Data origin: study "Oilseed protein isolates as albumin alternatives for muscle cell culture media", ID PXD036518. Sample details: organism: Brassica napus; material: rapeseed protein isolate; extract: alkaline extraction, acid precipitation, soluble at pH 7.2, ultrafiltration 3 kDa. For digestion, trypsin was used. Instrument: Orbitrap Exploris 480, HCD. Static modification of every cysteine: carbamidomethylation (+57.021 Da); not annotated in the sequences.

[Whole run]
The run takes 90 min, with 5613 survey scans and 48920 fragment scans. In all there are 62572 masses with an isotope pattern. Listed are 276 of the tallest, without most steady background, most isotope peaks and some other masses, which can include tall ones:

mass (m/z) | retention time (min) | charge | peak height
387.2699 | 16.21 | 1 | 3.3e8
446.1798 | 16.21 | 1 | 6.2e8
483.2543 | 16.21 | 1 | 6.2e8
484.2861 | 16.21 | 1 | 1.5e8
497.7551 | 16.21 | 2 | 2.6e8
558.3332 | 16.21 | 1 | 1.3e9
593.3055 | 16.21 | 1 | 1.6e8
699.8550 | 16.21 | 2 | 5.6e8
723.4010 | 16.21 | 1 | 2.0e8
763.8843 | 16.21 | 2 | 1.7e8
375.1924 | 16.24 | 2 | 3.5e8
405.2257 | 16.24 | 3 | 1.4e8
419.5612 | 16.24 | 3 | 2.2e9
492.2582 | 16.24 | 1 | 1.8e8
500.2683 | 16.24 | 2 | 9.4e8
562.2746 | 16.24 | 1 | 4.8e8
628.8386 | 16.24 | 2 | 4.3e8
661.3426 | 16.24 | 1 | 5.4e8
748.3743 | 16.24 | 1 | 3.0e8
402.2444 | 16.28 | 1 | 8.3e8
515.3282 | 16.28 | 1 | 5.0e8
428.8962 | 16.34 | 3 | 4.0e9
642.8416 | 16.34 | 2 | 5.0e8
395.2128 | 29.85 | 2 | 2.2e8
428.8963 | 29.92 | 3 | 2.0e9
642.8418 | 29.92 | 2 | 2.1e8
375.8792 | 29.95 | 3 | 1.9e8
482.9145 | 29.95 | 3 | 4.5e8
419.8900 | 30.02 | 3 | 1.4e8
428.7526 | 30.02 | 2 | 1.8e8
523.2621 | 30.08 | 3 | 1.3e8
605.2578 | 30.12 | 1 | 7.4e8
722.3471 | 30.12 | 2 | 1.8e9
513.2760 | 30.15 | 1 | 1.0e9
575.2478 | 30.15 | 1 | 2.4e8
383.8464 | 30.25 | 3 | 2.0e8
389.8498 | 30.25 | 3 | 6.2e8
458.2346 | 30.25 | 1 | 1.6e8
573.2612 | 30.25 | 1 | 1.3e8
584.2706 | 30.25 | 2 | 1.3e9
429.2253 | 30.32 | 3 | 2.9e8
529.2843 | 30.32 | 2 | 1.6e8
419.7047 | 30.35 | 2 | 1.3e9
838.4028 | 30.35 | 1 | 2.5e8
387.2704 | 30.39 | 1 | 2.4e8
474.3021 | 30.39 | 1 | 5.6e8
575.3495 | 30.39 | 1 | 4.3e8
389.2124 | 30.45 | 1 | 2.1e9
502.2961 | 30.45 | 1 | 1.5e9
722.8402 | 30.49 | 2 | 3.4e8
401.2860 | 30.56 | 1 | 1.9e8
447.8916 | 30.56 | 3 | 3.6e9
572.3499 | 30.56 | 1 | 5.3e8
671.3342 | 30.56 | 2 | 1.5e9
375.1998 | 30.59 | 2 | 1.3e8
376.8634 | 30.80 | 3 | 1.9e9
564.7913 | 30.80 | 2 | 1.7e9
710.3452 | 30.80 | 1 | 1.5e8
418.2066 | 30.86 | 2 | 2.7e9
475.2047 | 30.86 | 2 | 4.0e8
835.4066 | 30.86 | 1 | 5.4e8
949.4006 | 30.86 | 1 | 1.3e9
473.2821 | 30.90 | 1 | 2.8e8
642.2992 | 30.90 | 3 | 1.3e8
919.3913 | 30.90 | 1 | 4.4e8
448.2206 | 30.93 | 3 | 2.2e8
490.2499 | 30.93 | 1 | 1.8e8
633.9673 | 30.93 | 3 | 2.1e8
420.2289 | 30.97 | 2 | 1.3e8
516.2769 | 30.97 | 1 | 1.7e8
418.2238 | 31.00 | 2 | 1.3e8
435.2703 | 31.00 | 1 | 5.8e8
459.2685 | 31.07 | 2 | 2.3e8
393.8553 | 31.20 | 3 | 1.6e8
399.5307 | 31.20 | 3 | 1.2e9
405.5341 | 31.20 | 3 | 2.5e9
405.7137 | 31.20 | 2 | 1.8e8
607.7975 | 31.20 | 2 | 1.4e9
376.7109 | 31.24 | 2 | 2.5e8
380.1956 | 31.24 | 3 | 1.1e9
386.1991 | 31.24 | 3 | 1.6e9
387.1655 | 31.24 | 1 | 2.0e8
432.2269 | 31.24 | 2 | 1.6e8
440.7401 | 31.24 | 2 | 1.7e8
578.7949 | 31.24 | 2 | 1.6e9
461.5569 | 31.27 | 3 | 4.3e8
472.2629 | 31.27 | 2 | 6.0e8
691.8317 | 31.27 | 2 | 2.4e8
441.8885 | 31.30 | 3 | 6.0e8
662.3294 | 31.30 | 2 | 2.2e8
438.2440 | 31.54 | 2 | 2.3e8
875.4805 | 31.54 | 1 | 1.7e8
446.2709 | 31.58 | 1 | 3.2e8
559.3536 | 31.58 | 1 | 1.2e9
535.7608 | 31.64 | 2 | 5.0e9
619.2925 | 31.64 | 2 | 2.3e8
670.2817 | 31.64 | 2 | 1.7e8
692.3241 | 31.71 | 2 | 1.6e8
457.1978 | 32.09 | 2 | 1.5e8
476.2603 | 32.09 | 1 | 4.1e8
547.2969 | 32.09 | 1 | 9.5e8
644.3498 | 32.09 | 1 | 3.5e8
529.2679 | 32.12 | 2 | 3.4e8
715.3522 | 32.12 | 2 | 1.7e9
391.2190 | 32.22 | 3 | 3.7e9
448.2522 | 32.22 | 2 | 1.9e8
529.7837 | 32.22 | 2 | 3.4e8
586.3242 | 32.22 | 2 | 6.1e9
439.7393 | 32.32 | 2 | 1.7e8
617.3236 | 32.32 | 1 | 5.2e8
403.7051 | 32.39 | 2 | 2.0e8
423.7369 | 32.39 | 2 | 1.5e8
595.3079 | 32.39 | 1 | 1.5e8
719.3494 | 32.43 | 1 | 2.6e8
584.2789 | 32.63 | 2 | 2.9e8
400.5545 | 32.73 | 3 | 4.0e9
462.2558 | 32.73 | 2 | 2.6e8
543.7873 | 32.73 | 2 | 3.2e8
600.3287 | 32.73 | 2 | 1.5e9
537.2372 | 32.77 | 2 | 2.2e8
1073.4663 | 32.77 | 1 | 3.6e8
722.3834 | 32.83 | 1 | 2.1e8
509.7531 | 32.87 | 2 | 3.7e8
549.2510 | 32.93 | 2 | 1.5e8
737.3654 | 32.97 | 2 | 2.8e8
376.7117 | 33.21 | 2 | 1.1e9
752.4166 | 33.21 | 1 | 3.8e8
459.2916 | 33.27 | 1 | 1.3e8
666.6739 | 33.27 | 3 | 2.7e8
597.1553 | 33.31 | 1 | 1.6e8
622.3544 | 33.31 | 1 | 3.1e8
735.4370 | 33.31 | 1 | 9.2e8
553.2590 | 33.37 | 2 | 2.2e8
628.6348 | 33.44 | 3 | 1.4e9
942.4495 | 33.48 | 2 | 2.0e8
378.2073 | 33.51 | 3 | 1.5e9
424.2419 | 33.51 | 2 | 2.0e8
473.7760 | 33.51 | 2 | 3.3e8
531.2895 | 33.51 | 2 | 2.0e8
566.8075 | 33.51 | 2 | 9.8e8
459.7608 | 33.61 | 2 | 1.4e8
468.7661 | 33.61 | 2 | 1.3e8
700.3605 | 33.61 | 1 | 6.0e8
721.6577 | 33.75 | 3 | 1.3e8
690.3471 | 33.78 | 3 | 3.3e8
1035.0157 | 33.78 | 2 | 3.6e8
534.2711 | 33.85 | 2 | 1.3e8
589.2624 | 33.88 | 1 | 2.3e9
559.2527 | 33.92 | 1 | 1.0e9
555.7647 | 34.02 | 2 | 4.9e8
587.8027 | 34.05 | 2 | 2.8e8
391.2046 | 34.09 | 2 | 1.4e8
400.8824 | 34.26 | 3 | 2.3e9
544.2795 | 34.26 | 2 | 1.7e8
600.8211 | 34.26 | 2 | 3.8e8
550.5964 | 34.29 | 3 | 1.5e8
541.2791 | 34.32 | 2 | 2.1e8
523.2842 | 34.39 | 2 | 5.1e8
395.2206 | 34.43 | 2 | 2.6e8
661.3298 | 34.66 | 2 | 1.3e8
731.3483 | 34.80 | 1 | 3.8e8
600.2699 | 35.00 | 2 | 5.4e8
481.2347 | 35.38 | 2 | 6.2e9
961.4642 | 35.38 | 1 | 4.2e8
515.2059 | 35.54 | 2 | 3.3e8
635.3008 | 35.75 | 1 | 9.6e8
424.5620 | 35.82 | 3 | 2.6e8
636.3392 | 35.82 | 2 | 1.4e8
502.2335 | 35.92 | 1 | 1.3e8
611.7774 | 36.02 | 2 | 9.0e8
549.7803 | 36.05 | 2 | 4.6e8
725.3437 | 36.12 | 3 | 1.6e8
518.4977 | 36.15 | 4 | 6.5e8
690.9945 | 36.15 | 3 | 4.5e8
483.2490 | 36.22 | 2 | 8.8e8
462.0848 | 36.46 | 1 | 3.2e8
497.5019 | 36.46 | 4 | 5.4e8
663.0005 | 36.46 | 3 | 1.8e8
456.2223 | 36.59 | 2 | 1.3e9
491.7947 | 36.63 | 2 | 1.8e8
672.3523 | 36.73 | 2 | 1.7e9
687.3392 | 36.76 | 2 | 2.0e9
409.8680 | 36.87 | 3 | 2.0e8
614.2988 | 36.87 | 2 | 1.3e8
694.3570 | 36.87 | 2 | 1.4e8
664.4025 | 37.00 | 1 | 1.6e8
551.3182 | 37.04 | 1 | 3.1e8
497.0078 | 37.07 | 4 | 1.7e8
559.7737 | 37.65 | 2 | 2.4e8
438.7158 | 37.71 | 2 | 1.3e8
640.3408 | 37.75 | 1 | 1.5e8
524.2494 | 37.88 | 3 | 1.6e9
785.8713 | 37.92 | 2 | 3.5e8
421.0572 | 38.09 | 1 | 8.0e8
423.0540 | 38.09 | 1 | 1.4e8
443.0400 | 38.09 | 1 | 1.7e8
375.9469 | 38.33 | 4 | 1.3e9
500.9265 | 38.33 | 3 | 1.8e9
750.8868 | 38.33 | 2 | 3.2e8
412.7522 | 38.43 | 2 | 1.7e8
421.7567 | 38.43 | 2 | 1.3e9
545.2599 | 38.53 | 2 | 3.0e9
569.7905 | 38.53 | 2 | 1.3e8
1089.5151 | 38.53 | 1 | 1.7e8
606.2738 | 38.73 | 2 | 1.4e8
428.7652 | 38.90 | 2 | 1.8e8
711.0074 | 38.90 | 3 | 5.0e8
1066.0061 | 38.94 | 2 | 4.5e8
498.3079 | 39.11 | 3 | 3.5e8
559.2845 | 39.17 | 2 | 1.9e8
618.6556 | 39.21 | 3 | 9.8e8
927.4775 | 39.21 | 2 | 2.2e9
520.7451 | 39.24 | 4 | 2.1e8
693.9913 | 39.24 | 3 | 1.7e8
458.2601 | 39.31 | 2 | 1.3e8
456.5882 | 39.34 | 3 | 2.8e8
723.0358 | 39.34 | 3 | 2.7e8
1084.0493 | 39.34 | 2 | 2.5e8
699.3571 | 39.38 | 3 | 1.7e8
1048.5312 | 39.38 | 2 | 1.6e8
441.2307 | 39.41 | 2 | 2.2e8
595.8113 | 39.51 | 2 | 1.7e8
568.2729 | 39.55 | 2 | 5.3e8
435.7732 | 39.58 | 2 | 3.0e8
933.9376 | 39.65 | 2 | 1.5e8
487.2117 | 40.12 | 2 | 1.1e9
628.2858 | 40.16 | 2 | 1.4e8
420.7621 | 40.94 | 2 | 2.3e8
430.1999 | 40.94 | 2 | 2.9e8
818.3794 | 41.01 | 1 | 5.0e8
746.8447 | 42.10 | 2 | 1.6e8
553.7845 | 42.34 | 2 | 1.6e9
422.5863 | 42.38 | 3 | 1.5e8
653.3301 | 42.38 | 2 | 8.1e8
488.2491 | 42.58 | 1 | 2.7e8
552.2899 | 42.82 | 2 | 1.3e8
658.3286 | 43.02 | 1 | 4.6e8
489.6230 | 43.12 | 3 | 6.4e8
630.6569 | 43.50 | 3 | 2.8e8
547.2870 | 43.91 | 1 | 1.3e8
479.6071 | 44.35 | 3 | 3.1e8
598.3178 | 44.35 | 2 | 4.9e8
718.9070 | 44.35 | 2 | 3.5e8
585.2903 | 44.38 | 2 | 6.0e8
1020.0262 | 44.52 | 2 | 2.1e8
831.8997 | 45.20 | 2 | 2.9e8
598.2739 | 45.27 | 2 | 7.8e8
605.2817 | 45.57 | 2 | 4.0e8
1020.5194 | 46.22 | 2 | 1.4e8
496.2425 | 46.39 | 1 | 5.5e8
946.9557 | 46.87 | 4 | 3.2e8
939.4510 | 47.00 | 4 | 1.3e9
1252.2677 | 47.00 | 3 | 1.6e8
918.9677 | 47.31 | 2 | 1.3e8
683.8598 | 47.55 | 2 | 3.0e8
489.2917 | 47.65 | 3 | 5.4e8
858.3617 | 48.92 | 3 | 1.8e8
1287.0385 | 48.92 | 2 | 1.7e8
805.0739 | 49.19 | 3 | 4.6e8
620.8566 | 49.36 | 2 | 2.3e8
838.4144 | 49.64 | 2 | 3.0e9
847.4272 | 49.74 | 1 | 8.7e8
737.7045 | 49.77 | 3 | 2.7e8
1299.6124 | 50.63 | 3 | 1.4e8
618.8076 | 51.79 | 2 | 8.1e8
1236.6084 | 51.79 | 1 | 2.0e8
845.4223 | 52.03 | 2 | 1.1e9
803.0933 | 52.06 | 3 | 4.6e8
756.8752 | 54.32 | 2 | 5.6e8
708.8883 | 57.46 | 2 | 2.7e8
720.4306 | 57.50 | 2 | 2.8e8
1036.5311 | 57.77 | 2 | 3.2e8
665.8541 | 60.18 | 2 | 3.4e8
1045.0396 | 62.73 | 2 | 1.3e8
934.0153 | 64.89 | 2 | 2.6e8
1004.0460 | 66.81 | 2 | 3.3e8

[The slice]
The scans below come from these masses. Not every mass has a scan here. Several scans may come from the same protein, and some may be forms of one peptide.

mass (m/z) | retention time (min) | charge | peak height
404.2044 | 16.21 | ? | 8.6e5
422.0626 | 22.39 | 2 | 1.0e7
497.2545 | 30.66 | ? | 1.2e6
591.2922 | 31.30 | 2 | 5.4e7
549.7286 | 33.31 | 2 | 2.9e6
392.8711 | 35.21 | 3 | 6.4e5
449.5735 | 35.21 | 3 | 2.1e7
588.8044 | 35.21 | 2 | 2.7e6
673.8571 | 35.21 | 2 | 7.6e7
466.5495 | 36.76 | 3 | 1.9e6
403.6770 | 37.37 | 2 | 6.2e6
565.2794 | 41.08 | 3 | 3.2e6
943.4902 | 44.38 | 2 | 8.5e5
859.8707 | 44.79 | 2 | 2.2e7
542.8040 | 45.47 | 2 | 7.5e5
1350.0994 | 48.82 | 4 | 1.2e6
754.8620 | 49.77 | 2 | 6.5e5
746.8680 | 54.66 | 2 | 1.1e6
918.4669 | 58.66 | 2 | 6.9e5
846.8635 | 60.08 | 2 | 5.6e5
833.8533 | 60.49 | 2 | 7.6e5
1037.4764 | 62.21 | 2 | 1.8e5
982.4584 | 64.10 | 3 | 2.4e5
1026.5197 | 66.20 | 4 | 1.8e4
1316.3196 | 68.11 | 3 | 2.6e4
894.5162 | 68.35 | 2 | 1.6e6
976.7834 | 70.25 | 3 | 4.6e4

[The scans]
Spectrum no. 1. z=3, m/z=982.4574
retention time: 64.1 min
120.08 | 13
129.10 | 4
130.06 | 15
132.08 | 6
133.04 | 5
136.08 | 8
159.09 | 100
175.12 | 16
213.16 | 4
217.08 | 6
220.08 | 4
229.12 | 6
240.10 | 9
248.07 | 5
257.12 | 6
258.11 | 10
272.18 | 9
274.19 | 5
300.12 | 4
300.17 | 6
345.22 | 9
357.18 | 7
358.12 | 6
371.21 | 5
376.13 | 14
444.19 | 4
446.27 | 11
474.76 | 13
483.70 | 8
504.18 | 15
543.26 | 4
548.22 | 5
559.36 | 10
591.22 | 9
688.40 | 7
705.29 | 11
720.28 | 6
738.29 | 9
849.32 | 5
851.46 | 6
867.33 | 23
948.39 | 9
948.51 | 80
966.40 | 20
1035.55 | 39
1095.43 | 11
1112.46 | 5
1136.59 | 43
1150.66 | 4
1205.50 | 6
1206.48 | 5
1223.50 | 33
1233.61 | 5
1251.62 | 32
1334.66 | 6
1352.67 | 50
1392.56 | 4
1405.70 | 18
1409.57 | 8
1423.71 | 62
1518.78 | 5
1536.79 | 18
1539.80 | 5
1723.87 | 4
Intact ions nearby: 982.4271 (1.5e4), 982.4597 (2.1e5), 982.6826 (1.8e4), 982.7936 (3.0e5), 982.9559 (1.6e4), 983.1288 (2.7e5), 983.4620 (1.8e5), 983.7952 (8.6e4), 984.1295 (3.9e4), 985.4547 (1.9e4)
Top hit: CSQQSFEVEQWLATDTSPYELTAVR (confidence 0.99)
Peak assignments:
159.09  imm. W
948.51  y8
1423.71  y13
1352.67  y12
1136.59  y10
1035.55  y9
1223.50  b10
1251.62  y11
867.33  b7
966.40  b8
1536.79  y14
1405.70  y13-18
175.12  y1
504.18  b4
376.13  b3
474.76  y8^2+
120.08  imm. F
446.27  y4
1095.43  b9
258.11  int(EQ)
559.36  y5
240.10  int(EQ-18)
345.22  y3
591.22  b5
272.18  int(WL-28)
738.29  b6
948.39  b8-18
1409.57  b11
136.08  imm. Y
357.18  int(VEQ)
688.40  y6
358.12  b3-18
1205.50  b10-18
229.12  int(EV)
851.46  y7
257.12  int(QQ)
217.08  int(TD)
720.28  b6-18
1334.66  y12-18
300.17  int(WL)
1518.78  y14-18
1233.61  y11-18
371.21  int(WLA)
1206.48  b10-17
274.19  y2
248.07  b2
849.32  b7-18
133.04  a1
1392.56  b11-17
220.08  a2
444.19  int(EQW)

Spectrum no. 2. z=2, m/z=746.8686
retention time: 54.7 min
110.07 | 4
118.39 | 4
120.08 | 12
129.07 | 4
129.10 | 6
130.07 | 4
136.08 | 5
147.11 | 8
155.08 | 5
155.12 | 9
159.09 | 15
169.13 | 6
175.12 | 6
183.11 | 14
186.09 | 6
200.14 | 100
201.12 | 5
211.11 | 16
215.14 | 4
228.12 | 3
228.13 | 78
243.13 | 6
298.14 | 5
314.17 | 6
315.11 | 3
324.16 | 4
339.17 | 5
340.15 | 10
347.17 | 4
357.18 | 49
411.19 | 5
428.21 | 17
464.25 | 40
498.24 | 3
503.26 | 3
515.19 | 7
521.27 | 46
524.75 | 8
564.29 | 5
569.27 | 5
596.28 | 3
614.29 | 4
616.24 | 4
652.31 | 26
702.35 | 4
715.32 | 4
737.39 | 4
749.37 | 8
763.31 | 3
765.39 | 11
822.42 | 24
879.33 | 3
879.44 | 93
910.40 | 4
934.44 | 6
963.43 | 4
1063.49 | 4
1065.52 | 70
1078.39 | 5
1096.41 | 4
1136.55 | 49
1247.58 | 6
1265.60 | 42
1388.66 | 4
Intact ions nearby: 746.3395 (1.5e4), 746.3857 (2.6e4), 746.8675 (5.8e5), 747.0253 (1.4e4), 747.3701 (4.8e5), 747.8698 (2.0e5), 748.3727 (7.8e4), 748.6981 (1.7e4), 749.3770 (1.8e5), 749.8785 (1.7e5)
Top hit: NLEAWGGLMGPGYK (confidence 0.99)
Peak assignments:
200.14  a2
879.44  y9
228.13  b2
1065.52  y10
357.18  b3
1136.55  y11
521.27  y5
1265.60  y12
464.25  y4
652.31  y6
822.42  y8
428.21  b4
211.11  b2-17
159.09  imm. W
765.39  y7
340.15  b3-17
524.75  y10-17^2+
147.11  y1
1247.58  y12-18
243.13  int(LE)
129.10  y1-18
314.17  int(LEA)
339.17  b3-18
136.08  imm. Y
411.19  b4-17
155.08  int(GP)
614.29  b5
215.14  int(LE-28)
596.28  b5-18

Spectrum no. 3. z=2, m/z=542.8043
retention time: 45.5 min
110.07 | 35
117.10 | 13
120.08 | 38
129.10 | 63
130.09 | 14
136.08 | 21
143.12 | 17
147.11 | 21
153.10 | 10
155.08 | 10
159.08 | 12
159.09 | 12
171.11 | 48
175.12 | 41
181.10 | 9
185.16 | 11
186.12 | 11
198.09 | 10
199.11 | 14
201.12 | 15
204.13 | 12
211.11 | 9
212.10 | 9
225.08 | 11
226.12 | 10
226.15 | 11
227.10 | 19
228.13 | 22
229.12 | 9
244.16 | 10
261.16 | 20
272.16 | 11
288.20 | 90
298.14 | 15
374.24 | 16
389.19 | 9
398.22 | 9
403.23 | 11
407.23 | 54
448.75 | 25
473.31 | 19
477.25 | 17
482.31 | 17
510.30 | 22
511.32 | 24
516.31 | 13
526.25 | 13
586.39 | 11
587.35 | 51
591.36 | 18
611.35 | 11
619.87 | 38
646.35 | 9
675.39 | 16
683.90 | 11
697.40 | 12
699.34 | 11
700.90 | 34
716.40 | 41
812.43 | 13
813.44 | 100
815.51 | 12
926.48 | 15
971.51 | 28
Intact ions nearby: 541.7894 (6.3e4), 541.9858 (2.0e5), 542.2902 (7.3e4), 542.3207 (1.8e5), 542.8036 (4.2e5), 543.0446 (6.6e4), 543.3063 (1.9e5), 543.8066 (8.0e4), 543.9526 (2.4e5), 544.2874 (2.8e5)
Top hit: IGTPEALDLR (confidence 0.99)
Peak assignments:
813.44  y7
288.20  y2
407.23  y7^2+
587.35  y5
171.11  b2
175.12  y1
716.40  y6
971.51  y9
448.75  y8-18^2+
227.10  int(PE)
143.12  a2
477.25  y9-18^2+
201.12  int(LD-28)
298.14  int(PEA)
199.11  int(TP)
526.25  int(PEALD)
516.31  y4
159.08  int(GT)
272.16  b3
403.23  y3
244.16  a3
153.10  b2-18
181.10  int(TP-18)
398.22  y7-18^2+
229.12  int(LD)

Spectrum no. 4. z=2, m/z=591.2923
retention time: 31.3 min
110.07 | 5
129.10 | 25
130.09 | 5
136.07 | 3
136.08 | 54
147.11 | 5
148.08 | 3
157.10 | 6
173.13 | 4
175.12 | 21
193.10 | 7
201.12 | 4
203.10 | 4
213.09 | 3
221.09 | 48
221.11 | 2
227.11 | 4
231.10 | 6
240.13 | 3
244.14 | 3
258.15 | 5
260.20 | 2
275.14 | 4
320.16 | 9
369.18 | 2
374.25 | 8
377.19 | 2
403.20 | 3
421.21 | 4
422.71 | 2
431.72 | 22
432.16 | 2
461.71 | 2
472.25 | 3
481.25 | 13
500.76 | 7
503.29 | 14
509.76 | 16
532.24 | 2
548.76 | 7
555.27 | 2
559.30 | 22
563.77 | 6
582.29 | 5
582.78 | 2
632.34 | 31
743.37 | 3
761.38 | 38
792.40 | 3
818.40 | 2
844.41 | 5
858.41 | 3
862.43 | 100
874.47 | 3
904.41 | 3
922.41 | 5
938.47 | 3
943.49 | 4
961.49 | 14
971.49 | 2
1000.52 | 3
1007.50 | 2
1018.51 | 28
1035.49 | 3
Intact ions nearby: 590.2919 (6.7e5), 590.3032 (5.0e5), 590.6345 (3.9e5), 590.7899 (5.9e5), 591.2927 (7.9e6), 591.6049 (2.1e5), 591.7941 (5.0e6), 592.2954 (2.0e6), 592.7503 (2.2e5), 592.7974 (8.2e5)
Top hit: YGVTEM[Oxidation]RGPR (confidence 0.75) or other (confidence 0.25)
Peak assignments:
862.43  y7
136.08  imm. Y
221.09  b2
761.38  y6
632.34  y5
1018.51  y9
129.10  int(GV-28)
431.72  y7^2+
175.12  y1
509.76  y9^2+
961.49  y8
481.25  y8^2+
320.16  b3
500.76  y9-18^2+
193.10  a2
231.10  int(TE)
157.10  int(GV)
258.15  int(GVT)
844.41  y7-18
582.29  p-18^2+
421.21  b4
203.10  int(TE-28)
173.13  int(VT-28)
201.12  int(VT)
943.49  y8-18
472.25  y8-18^2+
743.37  y6-18
240.13  int(GVT-18)
403.20  b4-18
213.09  int(TE-18)
1000.52  y9-18
532.24  b5-18
422.71  y7-18^2+
582.78  p-17^2+

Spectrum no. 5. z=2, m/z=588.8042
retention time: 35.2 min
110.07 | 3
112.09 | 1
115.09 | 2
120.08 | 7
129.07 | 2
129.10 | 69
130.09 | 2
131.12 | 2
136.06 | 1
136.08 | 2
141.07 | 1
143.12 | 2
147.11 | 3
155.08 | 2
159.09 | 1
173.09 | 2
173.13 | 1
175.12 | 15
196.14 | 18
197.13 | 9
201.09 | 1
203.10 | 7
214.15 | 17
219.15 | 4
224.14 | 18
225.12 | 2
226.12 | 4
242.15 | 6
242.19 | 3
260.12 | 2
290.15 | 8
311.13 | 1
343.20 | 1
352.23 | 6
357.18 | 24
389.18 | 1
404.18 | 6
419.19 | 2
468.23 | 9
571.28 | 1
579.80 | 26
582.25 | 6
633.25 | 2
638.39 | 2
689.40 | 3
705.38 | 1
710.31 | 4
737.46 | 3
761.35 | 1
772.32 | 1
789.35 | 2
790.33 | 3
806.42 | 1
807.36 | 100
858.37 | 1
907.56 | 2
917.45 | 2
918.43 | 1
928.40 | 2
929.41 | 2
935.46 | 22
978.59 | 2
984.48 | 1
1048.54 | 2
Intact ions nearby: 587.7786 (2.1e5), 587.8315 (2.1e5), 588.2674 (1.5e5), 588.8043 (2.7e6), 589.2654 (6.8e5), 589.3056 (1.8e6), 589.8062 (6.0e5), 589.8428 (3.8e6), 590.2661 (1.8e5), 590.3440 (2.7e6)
Top hit: QLKPQYEDR (confidence 0.99)
Peak assignments:
807.36  y6
579.80  p-18^2+
935.46  y7
224.14  b2-18
214.15  a2
175.12  y1
468.23  y7^2+
290.15  y2
404.18  y6^2+
352.23  b3-18
242.15  b2
582.25  y4
710.31  y5
226.12  int(PQ)
790.33  y6-17
242.19  int(LK)
225.12  b2-17
917.45  y7-18
136.08  imm. Y
1048.54  y8
789.35  y6-18
633.25  int(PQYED)
419.19  y3
918.43  y7-17
112.09  imm. R-17
984.48  b8-18
389.18  int(PQY)

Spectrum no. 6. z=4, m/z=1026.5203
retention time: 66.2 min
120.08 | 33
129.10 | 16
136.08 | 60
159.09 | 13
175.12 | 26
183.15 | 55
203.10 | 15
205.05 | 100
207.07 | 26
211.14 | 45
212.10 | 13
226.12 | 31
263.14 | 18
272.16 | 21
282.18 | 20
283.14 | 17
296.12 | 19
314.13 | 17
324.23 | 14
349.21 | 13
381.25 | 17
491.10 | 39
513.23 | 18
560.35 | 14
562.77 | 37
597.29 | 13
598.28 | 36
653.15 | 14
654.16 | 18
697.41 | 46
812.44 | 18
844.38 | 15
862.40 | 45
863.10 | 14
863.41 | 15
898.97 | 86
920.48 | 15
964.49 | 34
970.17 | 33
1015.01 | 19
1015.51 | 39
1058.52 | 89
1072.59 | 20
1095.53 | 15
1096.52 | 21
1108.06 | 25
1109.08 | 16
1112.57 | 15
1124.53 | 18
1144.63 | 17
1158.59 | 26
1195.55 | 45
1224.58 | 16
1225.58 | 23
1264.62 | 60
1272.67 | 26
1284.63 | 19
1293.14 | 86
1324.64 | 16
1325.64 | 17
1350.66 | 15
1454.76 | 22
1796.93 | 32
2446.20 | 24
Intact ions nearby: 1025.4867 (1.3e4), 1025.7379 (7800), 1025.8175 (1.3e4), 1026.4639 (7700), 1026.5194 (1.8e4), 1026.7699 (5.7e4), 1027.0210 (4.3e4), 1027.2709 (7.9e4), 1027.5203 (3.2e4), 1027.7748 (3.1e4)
Top hit: NPAYSDTLYVAPLIGPDTVSTMPDQALEAFIDHGTVKR (confidence 0.99)
Peak assignments:
1058.52  y19^2+
1293.14  y24^2+
898.97  y16^2+
136.08  imm. Y
1264.62  y23^2+
183.15  int(PL-28)
697.41  y6
862.40  b8
1195.55  b11
211.14  int(PL)
1015.51  y18^2+ M+1
964.49  y17^2+
970.17  y27^3+
120.08  imm. F
1796.93  y16
1272.67  y11
175.12  y1
1158.59  y21^2+
1108.06  y20^2+
1454.76  y27^2+
1096.52  a10
282.18  int(APL)
1072.59  y9
1284.63  y24-17^2+
296.12  int(PDT-18)
1015.01  y18^2+
812.44  y7
1124.53  b10
263.14  int(YV)
283.14  b3
314.13  int(PDT)
381.25  int(VAPL)
844.38  b8-18
324.23  int(PLI)
560.35  y5
349.21  y6^2+
212.10  b2

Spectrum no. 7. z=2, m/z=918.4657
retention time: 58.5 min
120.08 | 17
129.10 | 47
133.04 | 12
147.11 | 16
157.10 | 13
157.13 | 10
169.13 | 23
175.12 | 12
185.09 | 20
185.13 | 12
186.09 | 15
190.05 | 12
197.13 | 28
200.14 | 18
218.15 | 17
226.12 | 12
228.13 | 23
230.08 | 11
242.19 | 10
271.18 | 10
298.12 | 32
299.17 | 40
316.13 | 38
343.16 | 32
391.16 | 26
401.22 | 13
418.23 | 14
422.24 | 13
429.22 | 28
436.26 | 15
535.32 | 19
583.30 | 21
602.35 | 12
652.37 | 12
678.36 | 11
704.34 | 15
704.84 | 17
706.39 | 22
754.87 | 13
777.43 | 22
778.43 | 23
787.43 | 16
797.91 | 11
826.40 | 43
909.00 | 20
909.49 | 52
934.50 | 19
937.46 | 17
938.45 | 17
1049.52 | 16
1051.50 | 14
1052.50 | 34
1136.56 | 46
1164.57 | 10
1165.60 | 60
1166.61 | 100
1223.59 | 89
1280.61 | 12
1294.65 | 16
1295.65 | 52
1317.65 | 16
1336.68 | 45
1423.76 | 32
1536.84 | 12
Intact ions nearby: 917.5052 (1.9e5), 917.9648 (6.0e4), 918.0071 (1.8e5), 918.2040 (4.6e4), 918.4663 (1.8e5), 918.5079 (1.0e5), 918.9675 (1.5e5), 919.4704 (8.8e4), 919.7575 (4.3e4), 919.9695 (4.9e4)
Top hit: IAPSMLSSDFANLAAEAK (confidence 0.99)
Peak assignments:
1223.59  y12
129.10  y1-18
1136.56  y11
1336.68  y13
826.40  y16^2+
299.17  int(ANL)
316.13  int(PSM)
343.16  int(AAEA)
298.12  int(PSM-18)
429.22  int(PSML)
934.50  y9
200.14  y2-18
120.08  imm. F
218.15  y2
787.43  y8
147.11  y1
1049.52  y10
418.23  y4
602.35  y6
185.13  b2
157.13  a2

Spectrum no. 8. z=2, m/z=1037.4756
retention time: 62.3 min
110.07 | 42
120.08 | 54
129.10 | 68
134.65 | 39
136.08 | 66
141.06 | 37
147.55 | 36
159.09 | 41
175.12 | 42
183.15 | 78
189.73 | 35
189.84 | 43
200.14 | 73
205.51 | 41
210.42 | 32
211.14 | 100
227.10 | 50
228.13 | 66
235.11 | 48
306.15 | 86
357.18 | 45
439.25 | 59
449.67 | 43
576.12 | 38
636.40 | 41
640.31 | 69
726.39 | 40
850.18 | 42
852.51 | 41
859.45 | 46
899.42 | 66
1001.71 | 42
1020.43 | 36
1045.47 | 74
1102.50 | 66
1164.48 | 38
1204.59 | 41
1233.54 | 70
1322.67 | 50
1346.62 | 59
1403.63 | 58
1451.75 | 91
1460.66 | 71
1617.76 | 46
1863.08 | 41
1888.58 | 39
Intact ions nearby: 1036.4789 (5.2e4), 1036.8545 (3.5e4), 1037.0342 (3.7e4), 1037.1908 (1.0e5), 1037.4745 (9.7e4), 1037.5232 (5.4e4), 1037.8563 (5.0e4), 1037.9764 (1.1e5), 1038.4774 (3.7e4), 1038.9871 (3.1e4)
Top hit: NIEAWGGLMGPGYNYFER (confidence 0.50) or NLEAWGGLMGPGYNYFER (confidence 0.50)
Peak assignments, assuming the first:
1045.47  y8
200.14  a2
1460.66  b14
1233.54  y10
1102.50  y9
136.08  imm. Y
228.13  b2
1346.62  b13
1403.63  y12
120.08  imm. F
357.18  b3
175.12  y1
159.09  imm. W

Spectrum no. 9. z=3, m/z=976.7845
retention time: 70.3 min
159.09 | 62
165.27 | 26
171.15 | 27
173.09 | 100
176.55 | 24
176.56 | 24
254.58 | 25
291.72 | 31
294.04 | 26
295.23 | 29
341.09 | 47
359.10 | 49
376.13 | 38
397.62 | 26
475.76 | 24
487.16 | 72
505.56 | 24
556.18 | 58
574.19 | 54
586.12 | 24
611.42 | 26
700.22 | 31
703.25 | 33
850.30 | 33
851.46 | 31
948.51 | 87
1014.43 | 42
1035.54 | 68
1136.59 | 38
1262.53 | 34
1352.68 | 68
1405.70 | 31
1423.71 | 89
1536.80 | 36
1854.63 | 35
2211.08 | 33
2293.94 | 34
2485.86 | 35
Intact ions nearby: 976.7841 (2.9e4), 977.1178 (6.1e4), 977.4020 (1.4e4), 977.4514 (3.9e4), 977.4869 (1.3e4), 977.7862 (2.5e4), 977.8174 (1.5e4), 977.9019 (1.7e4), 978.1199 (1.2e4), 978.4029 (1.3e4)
Top hit: CSQ[Ammonia-loss]QSFEVEQWLATDTSPYELTAVR (confidence 0.35) or other (confidence 0.65)
Peak assignments:
173.09  int(AT)
1423.71  y13
948.51  y8
487.16  b4
1352.68  y12
1035.54  y9
159.09  imm. W
556.18  b5-18
574.19  b5
359.10  b3
341.09  b3-18
1136.59  y10
1536.80  y14
703.25  b6-18
850.30  b7
851.46  y7
1405.70  y13-18

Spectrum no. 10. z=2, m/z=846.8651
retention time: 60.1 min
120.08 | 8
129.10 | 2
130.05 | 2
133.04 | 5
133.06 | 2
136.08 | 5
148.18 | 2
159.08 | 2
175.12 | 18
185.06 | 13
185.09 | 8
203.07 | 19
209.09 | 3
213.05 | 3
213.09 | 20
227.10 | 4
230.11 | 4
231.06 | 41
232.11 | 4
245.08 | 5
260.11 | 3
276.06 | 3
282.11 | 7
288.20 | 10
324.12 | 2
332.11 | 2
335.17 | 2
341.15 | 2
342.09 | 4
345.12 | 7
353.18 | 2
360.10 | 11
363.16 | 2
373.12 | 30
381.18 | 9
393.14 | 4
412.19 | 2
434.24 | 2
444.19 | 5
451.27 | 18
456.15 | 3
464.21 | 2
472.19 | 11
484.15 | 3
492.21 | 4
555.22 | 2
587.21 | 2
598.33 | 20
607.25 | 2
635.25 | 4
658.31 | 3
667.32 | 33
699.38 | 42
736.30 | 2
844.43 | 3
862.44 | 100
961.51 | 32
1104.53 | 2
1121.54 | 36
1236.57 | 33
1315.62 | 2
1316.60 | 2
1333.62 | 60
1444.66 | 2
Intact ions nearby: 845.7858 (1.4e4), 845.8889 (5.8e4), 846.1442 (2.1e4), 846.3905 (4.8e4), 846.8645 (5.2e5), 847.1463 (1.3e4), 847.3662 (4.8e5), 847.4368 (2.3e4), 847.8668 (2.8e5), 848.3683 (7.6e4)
Top hit: DDEPDCVYTFYLR (confidence 0.99)
Peak assignments:
862.44  y6
1333.62  y10
699.38  y5
231.06  b2
1121.54  y8
667.32  y10^2+
1236.57  y9
961.51  y7
373.12  int(PDC)
213.09  int(PD)
598.33  y4
203.07  a2
451.27  y3
175.12  y1
472.19  int(PDCV)
360.10  b3
288.20  y2
185.09  int(PD-28)
120.08  imm. F
136.08  imm. Y
133.04  imm. C(cam)
245.08  int(DE)
232.11  int(CV-28)
635.25  int(PDCVY)
342.09  b3-18
227.10  int(EP)
260.11  int(CV)
658.31  y10-18^2+
213.05  b2-18
209.09  int(EP-18)
276.06  int(DC)
844.43  y6-18
1316.60  y10-17
434.24  y3-17
1444.66  y11-18
1104.53  y8-17
412.19  int(YTF)
332.11  a3
736.30  int(PDCVYT)
1315.62  y10-18

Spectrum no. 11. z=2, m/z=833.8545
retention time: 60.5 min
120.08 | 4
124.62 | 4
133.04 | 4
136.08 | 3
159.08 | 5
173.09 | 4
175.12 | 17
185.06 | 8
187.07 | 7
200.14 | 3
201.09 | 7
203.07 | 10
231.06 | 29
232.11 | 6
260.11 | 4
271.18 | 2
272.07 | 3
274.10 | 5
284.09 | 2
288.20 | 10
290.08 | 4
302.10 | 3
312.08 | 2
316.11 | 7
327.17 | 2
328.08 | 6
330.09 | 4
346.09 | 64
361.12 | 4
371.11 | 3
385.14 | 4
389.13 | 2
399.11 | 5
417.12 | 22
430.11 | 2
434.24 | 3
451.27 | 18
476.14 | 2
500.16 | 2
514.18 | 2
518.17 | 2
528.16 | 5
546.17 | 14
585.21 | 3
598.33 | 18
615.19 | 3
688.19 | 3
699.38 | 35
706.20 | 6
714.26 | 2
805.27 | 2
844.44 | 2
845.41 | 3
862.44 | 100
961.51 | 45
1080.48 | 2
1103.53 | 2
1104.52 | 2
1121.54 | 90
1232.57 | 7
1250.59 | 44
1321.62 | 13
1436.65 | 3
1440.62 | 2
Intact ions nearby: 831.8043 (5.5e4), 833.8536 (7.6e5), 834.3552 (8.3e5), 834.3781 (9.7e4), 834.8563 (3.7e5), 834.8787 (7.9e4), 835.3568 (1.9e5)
Top hit: DDDAECVYTFYLR (confidence 0.99)
Peak assignments:
862.44  y6
1121.54  y8
346.09  b3
961.51  y7
1250.59  y9
699.38  y5
231.06  b2
417.12  b4
598.33  y4
451.27  y3
175.12  y1
546.17  b5
1321.62  y10
203.07  a2
288.20  y2
316.11  int(DAE)
187.07  int(DA)
1232.57  y9-18
201.09  int(AE)
706.20  b6
232.11  int(CV-28)
328.08  b3-18
399.11  b4-18
159.08  int(DA-28)
528.16  b5-18
290.08  int(EC)
173.09  int(AE-28)
133.04  imm. C(cam)
260.11  int(CV)
361.12  int(AEC)
120.08  imm. F
136.08  imm. Y
272.07  int(EC-18)
688.19  b6-18
1436.65  y11
434.24  y3-17
845.41  y6-17
302.10  int(DDA)
1104.52  y8-17
476.14  int(DAEC)
389.13  a4
805.27  b7
271.18  y2-17
844.44  y6-18
518.17  a5
1103.53  y8-18

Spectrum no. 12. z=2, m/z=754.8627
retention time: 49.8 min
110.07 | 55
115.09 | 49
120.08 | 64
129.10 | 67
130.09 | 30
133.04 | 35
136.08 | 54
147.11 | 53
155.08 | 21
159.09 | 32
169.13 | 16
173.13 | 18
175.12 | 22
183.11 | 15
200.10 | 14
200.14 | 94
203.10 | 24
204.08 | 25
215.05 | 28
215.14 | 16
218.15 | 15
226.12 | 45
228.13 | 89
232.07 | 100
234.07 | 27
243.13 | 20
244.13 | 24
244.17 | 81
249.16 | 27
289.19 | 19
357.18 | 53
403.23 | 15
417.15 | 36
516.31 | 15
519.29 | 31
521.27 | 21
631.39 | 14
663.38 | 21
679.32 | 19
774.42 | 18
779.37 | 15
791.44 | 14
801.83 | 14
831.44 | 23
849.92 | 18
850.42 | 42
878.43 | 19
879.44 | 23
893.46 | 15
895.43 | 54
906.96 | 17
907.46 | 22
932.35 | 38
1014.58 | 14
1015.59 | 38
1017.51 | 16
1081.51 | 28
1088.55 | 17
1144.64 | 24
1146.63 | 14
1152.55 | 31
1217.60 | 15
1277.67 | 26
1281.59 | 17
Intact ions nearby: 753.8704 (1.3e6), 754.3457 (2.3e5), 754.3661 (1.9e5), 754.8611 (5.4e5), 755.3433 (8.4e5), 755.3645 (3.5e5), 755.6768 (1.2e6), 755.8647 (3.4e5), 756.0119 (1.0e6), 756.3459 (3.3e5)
Relative to scan 2, the neutral mass is about 15.99 Da heavier. Recurring here: that scan's b2, b3, y1 and y5. Moved by the same mass: that scan's y9 to 895.43, y10 to 1081.51, y11 to 1152.55, y12 to 1281.59.
Top hit: NLEAWGGLM[Oxidation]GPGYK (confidence 0.90)
Peak assignments:
200.14  a2
228.13  b2
129.10  y1-18
136.08  imm. Y
895.43  y9
147.11  y1
357.18  b3
159.09  imm. W
1152.55  y11
130.09  y1-17
1081.51  y10
831.44  y9-64
521.27  y5
774.42  y8-64
1088.55  y11-64
1281.59  y12
1017.51  y10-64
1217.60  y12-64

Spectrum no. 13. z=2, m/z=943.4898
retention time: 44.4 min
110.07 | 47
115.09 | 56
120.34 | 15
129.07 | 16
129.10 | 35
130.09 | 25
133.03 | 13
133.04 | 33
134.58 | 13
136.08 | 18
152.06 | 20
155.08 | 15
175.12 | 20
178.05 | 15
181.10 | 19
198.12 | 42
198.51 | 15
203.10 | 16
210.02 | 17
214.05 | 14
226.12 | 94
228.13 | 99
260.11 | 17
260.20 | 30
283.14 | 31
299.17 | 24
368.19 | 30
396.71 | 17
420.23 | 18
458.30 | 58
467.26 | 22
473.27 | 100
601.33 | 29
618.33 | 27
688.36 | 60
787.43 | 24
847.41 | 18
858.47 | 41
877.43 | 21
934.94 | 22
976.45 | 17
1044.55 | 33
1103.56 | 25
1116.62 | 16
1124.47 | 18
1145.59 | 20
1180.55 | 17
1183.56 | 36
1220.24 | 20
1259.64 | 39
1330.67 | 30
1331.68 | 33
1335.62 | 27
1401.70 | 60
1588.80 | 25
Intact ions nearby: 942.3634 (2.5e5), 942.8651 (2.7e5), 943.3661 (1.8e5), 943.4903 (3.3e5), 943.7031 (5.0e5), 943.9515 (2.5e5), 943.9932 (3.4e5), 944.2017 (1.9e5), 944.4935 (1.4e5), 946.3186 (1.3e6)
Top hit: VQASVAANTWAVSGAPQTK (confidence 0.99)
Peak assignments:
473.27  y4
228.13  b2
226.12  int(GAP)
1401.70  y14
688.36  y7
858.47  y9
1259.64  y12
129.10  y1-18
1331.68  y13 M+1
1044.55  y10
1330.67  y13
368.19  b4-18
601.33  y6
130.09  y1-17
787.43  y8
299.17  b3
467.26  b5-18
1145.59  y11

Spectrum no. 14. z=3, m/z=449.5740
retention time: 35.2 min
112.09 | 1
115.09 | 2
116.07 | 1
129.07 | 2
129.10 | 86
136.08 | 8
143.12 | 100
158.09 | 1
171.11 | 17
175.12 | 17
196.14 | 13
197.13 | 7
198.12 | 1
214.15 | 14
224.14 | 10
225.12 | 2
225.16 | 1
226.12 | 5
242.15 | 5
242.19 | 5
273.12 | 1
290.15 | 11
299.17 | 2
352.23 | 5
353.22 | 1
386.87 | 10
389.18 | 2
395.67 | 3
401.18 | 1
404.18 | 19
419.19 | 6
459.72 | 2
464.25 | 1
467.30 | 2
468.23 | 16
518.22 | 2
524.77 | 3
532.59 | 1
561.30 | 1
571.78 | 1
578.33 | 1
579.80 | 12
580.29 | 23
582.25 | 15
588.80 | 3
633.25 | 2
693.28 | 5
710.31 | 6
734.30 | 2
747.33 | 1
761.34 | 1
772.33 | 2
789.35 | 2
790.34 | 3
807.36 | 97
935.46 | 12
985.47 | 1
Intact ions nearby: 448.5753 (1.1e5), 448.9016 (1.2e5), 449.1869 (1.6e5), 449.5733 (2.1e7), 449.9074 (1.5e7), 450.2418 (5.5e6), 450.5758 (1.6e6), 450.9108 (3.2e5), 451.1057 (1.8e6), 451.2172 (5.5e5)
Against scan 5, this peptide measures about 170.11 Da heavier. The two peak together, so the shorter may have broken off the longer in the ion source. The peaks in common include that scan's y2, y3, y4, y5, y6, y6^2+, y7 and y7^2+.
Top hit: GLQLKPQYEDR (confidence 0.99)
Peak assignments:
143.12  a2
807.36  y6
580.29  y9-17^2+
404.18  y6^2+
171.11  b2
175.12  y1
468.23  y7^2+
582.25  y4
214.15  int(LQ-28)
579.80  y9-18^2+
935.46  y7
290.15  y2
136.08  imm. Y
710.31  y5
419.19  y3
226.12  int(PQ)
693.28  y5-17
242.15  int(LQ)
242.19  int(LK)
790.34  y6-17
588.80  y9^2+
395.67  y6-17^2+
524.77  y8^2+
299.17  b3
789.35  y6-18
633.25  int(PQYED)
459.72  y7-17^2+
389.18  int(PQY)
467.30  int(QLKP)
518.22  int(PQYE)
401.18  y3-18
198.12  int(PQ-28)
273.12  y2-17
112.09  imm. R-17
158.09  y1-17

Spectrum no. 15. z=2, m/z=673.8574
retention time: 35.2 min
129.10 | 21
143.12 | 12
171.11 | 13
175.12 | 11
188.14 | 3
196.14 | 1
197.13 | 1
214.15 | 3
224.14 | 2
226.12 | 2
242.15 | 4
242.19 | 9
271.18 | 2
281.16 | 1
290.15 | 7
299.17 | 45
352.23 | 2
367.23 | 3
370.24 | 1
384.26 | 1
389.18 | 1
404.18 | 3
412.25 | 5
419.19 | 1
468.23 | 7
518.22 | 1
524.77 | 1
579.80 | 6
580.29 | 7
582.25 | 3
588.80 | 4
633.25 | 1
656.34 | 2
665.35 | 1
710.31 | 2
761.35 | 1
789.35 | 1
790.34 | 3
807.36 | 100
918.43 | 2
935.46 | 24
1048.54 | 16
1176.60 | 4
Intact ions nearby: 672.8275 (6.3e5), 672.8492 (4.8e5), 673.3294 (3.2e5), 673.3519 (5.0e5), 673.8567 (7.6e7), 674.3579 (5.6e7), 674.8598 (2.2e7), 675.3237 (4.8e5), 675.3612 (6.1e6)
The same neutral mass as scan 14, at another charge and at about the same time. The peaks in common include that scan's y4, y5, y6, y6^2+, y7, y7^2+, y8^2+ and y9^2+.
Top hit: GLQLKPQYEDR (confidence 0.99)
Peak assignments:
807.36  y6
299.17  b3
935.46  y7
1048.54  y8
171.11  b2
143.12  a2
175.12  y1
242.19  int(LK)
290.15  y2
580.29  y9-17^2+
468.23  y7^2+
579.80  y9-18^2+
412.25  b4
588.80  y9^2+
242.15  int(LQ)
1176.60  y9
790.34  y6-17
404.18  y6^2+
214.15  int(LQ-28)
582.25  y4
271.18  a3
710.31  y5
226.12  int(PQ)
918.43  y7-17
419.19  y3
665.35  p-17^2+
633.25  int(PQYED)
524.77  y8^2+
384.26  a4
518.22  int(PQYE)
789.35  y6-18
389.18  int(PQY)
370.24  int(QLK)
281.16  b3-18

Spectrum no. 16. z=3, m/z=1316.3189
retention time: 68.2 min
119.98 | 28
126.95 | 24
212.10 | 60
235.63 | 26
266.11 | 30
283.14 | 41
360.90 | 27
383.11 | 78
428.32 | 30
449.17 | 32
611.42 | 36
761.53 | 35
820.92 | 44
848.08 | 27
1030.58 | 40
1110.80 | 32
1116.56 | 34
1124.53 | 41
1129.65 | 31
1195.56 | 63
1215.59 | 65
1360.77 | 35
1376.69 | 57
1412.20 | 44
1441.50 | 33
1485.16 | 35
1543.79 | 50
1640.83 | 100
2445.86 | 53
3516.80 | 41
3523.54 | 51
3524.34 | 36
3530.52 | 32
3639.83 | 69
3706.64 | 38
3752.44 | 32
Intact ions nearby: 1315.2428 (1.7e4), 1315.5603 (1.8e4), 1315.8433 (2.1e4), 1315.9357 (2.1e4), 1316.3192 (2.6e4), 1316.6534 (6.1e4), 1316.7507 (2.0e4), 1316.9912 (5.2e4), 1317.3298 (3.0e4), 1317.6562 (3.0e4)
Against scan 6, this peptide measures about 156.12 Da lighter. The peaks in common include that scan's b2, b3, b10 and b11. Moved by the same mass, divided by the ion's charge: scan 6's y11 to 1116.56 (y10 here), y16 to 1640.83 (y15 here), y16^2+ to 820.92 (y15^2+ here), y27^2+ to 1376.69 (y26^2+ here).
Top hit: NPAYSDTLYVAPLIGPDTVSTMPDQALEAFIDHGTVK (confidence 0.60) or other (confidence 0.40)
Peak assignments:
1640.83  y15
1195.56  b11
212.10  b2
1376.69  y26^2+
820.92  y15^2+
1412.20  y27^2+
283.14  b3
1124.53  b10
1116.56  y10
266.11  b3-17

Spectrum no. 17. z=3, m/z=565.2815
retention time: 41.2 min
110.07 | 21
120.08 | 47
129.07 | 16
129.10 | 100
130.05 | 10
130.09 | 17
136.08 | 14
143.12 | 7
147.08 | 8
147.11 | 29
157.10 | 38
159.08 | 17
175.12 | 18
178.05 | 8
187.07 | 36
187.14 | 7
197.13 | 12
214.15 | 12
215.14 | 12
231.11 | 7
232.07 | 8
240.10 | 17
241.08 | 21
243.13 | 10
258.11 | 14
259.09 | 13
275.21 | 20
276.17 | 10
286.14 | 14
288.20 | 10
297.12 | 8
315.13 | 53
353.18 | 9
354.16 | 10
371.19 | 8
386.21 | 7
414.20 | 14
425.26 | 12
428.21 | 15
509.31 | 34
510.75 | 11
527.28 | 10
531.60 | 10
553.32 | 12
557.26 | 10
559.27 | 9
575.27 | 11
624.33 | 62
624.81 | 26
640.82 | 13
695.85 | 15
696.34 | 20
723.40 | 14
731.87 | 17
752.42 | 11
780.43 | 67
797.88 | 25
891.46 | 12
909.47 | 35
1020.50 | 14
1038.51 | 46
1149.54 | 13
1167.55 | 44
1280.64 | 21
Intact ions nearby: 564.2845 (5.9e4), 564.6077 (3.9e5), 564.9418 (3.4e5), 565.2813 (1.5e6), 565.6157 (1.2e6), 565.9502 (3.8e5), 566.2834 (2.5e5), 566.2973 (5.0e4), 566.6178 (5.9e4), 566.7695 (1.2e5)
Top hit: VGEQLEEEGVDSFKK (confidence 0.99)
Peak assignments:
129.10  a2
780.43  y7
624.33  y5
315.13  int(GEQ)
120.08  imm. F
1038.51  y9
1167.55  y10
157.10  b2
187.07  int(GE)
909.47  y8
509.31  y4
147.11  y1
797.88  y14^2+
1280.64  y11
241.08  int(EE-18)
275.21  y2
696.34  y12-17^2+
130.09  y1-17
159.08  int(GE-28)
240.10  int(EQ-18)
428.21  int(GEQL)
695.85  y12-18^2+
414.20  b4
286.14  b3
258.11  int(EQ)
1020.50  y9-18
723.40  y6
259.09  int(EE)
1149.54  y10-18
640.82  y11^2+
891.46  y8-18
215.14  int(LE-28)
575.27  y10-18^2+
510.75  y9-18^2+
276.17  int(FK)
527.28  b5
243.13  int(LE)
353.18  int(EQL-18)
297.12  int(GEQ-18)
371.19  int(EQL)

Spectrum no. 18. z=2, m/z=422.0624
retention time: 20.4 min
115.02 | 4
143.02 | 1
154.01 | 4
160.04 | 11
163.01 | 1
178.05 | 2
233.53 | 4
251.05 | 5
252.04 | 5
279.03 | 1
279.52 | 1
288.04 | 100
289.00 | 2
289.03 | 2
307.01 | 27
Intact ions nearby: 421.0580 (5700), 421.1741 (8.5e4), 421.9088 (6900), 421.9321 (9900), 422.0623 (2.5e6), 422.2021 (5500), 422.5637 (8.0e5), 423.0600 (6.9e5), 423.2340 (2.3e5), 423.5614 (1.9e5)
Top hit: not identified

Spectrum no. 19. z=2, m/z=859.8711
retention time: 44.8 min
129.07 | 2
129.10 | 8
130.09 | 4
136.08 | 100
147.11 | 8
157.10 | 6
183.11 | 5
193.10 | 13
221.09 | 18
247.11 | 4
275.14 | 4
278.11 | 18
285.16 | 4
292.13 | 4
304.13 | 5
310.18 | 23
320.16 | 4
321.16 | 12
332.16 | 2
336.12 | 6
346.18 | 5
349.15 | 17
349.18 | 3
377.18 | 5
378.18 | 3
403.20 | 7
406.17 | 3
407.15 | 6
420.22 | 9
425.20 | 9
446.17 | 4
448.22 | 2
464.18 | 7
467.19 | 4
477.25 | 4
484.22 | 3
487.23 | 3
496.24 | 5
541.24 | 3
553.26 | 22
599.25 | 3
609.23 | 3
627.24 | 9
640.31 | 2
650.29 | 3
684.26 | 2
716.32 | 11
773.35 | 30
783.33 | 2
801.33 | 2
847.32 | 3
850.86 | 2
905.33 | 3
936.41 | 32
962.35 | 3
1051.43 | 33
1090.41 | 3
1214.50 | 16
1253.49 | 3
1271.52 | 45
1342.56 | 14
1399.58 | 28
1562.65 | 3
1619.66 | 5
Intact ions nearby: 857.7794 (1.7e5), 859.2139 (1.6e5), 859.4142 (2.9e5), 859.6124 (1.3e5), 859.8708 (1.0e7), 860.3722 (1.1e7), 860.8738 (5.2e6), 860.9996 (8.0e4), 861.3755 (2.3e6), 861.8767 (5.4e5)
Top hit: VGYGAGYDYGYGADYK (confidence 0.99)
Peak assignments:
136.08  imm. Y
1271.52  y11
1051.43  y9
936.41  y8
773.35  y7
1399.58  y13
310.18  y2
553.26  y5
278.11  int(GYG)
221.09  int(GY)
349.15  int(GYGA)
1214.50  y10
1342.56  y12
193.10  int(GY-28)
716.32  y6
425.20  y3
420.22  a5
147.11  y1
129.10  a2
157.10  b2
336.12  int(GYD)
407.15  int(AGYD)
377.18  b4
1619.66  y15
496.24  y4
292.13  int(YGA)
320.16  b3
130.09  y1-17
487.23  b6-18
349.18  a4
650.29  b7-18
1562.65  y14
850.86  p-18^2+
129.07  int(GA)
783.33  b8
448.22  b5
801.33  y15-18^2+

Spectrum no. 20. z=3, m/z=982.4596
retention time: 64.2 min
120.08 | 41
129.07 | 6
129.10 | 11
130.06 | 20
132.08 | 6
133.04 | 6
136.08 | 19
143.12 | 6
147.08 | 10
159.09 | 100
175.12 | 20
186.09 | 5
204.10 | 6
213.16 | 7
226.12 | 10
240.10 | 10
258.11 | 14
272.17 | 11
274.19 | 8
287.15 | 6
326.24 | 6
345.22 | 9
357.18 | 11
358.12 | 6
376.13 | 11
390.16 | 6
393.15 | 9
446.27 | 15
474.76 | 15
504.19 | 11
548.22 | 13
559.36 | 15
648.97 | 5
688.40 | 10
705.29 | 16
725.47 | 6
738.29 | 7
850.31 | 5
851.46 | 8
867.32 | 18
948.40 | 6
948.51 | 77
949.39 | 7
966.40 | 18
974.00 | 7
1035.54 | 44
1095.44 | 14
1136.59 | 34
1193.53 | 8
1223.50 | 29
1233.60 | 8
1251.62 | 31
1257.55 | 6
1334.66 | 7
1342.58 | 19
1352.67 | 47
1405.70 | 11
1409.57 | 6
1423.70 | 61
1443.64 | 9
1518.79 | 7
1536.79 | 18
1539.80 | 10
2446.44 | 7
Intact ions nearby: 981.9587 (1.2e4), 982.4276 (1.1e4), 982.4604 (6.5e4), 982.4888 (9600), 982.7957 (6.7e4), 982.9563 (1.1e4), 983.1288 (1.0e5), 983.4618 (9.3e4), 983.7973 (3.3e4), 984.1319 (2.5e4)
Same precursor as scan 1 and at about the same time. Recurring here: scan 1's y8, y8^2+, y9, y10, y11, y12, y13 and y14.
Top hit: CSQQSFEVEQWLATDTSPYELTAVR (confidence 0.99)
Peak assignments:
159.09  imm. W
948.51  y8
1423.70  y13
1352.67  y12
1035.54  y9
120.08  imm. F
1136.59  y10
1251.62  y11
1223.50  b10
175.12  y1
136.08  imm. Y
1536.79  y14
867.32  b7
966.40  b8
474.76  y8^2+
446.27  y4
559.36  y5
258.11  int(EQ)
1095.44  b9
357.18  int(VEQ)
376.13  b3
504.19  b4
1405.70  y13-18
688.40  y6
240.10  int(EQ-18)
345.22  y3
274.19  y2
1233.60  y11-18
851.46  y7
1518.79  y14-18
1334.66  y12-18
738.29  b6
948.40  b8-18
133.04  a1
1409.57  b11
390.16  int(PYE)
358.12  b3-18

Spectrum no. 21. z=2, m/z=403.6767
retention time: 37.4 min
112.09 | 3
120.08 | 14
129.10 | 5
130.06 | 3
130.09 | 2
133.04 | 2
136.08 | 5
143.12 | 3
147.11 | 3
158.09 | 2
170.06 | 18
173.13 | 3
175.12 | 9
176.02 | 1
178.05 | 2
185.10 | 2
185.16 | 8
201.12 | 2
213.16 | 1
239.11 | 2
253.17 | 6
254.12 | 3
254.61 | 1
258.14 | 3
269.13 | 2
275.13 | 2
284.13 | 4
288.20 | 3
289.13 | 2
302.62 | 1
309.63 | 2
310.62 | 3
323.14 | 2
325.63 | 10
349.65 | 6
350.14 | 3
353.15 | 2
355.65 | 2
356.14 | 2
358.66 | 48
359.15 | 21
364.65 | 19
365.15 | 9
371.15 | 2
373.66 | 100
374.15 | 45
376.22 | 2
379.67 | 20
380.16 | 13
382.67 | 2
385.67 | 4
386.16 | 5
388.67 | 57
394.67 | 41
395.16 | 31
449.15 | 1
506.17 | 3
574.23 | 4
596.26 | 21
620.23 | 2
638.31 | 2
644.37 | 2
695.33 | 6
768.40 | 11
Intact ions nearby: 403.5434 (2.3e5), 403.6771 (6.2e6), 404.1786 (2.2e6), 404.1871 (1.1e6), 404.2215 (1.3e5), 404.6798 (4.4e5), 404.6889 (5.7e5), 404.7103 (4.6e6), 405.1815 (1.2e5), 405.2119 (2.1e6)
Top hit: unassigned

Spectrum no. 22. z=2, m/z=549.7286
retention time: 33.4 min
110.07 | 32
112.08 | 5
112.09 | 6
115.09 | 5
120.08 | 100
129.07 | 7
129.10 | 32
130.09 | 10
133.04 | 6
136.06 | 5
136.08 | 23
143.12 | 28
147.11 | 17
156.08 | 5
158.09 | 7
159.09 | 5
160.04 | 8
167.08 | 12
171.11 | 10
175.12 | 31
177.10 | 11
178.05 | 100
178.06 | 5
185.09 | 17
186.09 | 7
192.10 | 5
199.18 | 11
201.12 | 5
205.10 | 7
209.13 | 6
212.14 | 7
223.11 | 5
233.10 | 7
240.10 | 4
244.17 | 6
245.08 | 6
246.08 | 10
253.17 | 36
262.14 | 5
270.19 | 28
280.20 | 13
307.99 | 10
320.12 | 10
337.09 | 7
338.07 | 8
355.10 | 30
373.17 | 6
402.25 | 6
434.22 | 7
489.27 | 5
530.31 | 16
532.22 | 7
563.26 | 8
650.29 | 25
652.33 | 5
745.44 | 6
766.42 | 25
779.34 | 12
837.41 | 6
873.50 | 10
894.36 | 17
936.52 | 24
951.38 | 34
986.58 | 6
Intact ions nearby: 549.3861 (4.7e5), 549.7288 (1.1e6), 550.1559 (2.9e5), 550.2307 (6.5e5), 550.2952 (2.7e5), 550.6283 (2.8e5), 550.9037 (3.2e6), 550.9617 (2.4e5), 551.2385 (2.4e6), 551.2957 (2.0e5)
Top hit: FGDESEQMR (confidence 0.99)
Peak assignments:
120.08  imm. F
951.38  y8
175.12  y1
650.29  y5
894.36  y7
779.34  y6
177.10  a2
320.12  b3
563.26  y4
205.10  b2
158.09  y1-17
434.22  y3
112.09  imm. R-17

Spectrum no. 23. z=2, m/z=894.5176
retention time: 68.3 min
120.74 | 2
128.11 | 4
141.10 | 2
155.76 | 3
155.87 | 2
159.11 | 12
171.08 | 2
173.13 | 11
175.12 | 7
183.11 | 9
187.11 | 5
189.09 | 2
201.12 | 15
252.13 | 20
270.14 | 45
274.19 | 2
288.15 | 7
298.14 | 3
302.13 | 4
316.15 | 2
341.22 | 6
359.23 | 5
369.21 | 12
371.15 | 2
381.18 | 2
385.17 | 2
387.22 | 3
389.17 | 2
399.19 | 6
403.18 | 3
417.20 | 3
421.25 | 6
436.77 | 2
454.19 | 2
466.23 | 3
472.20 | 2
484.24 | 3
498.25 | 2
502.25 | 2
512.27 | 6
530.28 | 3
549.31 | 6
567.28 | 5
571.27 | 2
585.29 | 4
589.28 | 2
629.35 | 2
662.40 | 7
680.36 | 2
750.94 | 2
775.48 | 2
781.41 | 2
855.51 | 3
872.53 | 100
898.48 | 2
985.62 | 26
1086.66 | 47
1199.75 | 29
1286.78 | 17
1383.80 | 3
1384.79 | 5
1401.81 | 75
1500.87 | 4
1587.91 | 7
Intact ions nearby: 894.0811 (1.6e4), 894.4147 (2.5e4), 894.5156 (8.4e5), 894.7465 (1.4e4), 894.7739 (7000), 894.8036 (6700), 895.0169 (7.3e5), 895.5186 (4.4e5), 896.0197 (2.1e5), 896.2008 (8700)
Top hit: unassigned

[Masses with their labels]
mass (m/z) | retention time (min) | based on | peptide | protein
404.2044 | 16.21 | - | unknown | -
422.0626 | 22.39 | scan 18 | unknown | -
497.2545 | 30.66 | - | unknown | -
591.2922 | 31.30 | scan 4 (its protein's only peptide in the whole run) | YGVTEM[Oxidation]RGPR (uncertain) | Uncharacterized protein (A0ABQ7YRT8), if the peptide is right (rests on one peptide)
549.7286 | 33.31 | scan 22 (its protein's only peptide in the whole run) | FGDESEQMR | hypothetical protein (A0A816J1S9) (rests on one peptide)
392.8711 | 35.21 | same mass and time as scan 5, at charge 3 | QLKPQYEDR | Oleosin (A0ABQ8B4E3)
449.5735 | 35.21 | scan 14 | GLQLKPQYEDR | Oleosin (A0ABQ8B4E3)
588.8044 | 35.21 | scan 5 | QLKPQYEDR | Oleosin (A0ABQ8B4E3)
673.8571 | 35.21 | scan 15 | GLQLKPQYEDR | Oleosin (A0ABQ8B4E3)
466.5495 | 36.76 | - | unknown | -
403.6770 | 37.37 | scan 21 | unknown | -
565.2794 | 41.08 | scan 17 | VGEQLEEEGVDSFKK | BnaC09g43670D protein (A0A078F9V9)
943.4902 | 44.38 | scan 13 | VQASVAANTWAVSGAPQTK | a variant or close relative of Nascent polypeptide-associated complex subunit beta (A0ABQ8CSG5)
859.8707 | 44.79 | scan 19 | VGYGAGYDYGYGADYK | Oleosin (A0ABQ8B4E3)
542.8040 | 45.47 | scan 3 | IGTPEALDLR | BnaC09g43670D protein (A0A078F9V9)
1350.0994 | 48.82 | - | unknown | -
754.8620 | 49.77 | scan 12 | NLEAWGGLM[Oxidation]GPGYK | PLAT domain-containing protein (A0ABQ7YE53)
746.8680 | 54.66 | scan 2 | NLEAWGGLMGPGYK | PLAT domain-containing protein (A0ABQ7YE53)
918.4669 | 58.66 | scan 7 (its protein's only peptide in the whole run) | IAPSMLSSDFANLAAEAK | ribulose-phosphate 3-epimerase (A0A816IUV3) (rests on one peptide)
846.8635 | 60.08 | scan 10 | DDEPDCVYTFYLR | a variant or close relative of PLAT domain-containing protein (A0ABQ7YE53)
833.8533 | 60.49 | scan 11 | DDDAECVYTFYLR | PLAT domain-containing protein (A0ABQ7YE53)
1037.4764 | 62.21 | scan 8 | NIEAWGGLMGPGYNYFER (I or L uncertain) | a variant or close relative of PLAT domain-containing protein (A0ABQ7YE53)
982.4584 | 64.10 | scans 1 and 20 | CSQQSFEVEQWLATDTSPYELTAVR | PLAT domain-containing protein (A0ABQ7YE53)
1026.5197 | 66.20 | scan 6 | NPAYSDTLYVAPLIGPDTVSTMPDQALEAFIDHGTVKR | BnaC09g43670D protein (A0A078F9V9)
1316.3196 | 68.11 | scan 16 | NPAYSDTLYVAPLIGPDTVSTMPDQALEAFIDHGTVK (uncertain) | BnaC09g43670D protein (A0A078F9V9), if the peptide is right
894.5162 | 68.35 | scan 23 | unknown | -
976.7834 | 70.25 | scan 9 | CSQ[Ammonia-loss]QSFEVEQWLATDTSPYELTAVR (only a guess) | PLAT domain-containing protein (A0ABQ7YE53), if the peptide is right

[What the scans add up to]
- Scans 1, 2, 8, 10, 11, 12 and 20: 5 peptides of PLAT domain-containing protein (HID58_083068, A0ABQ7YE53) or of its close relatives. Scan 9 may belong here too.
- Scans 3, 6 and 17: 3 peptides of BnaC09g43670D protein (BnaC09g43670D, A0A078F9V9). These scans cover residues 286-295, 341-378 and 404-418 of its 439 residues. Scan 16 may belong here too.
- Scans 5, 14, 15 and 19: 3 peptides of Oleosin (HID58_049237, A0ABQ8B4E3). These scans cover residues 16-42 of its 191 residues.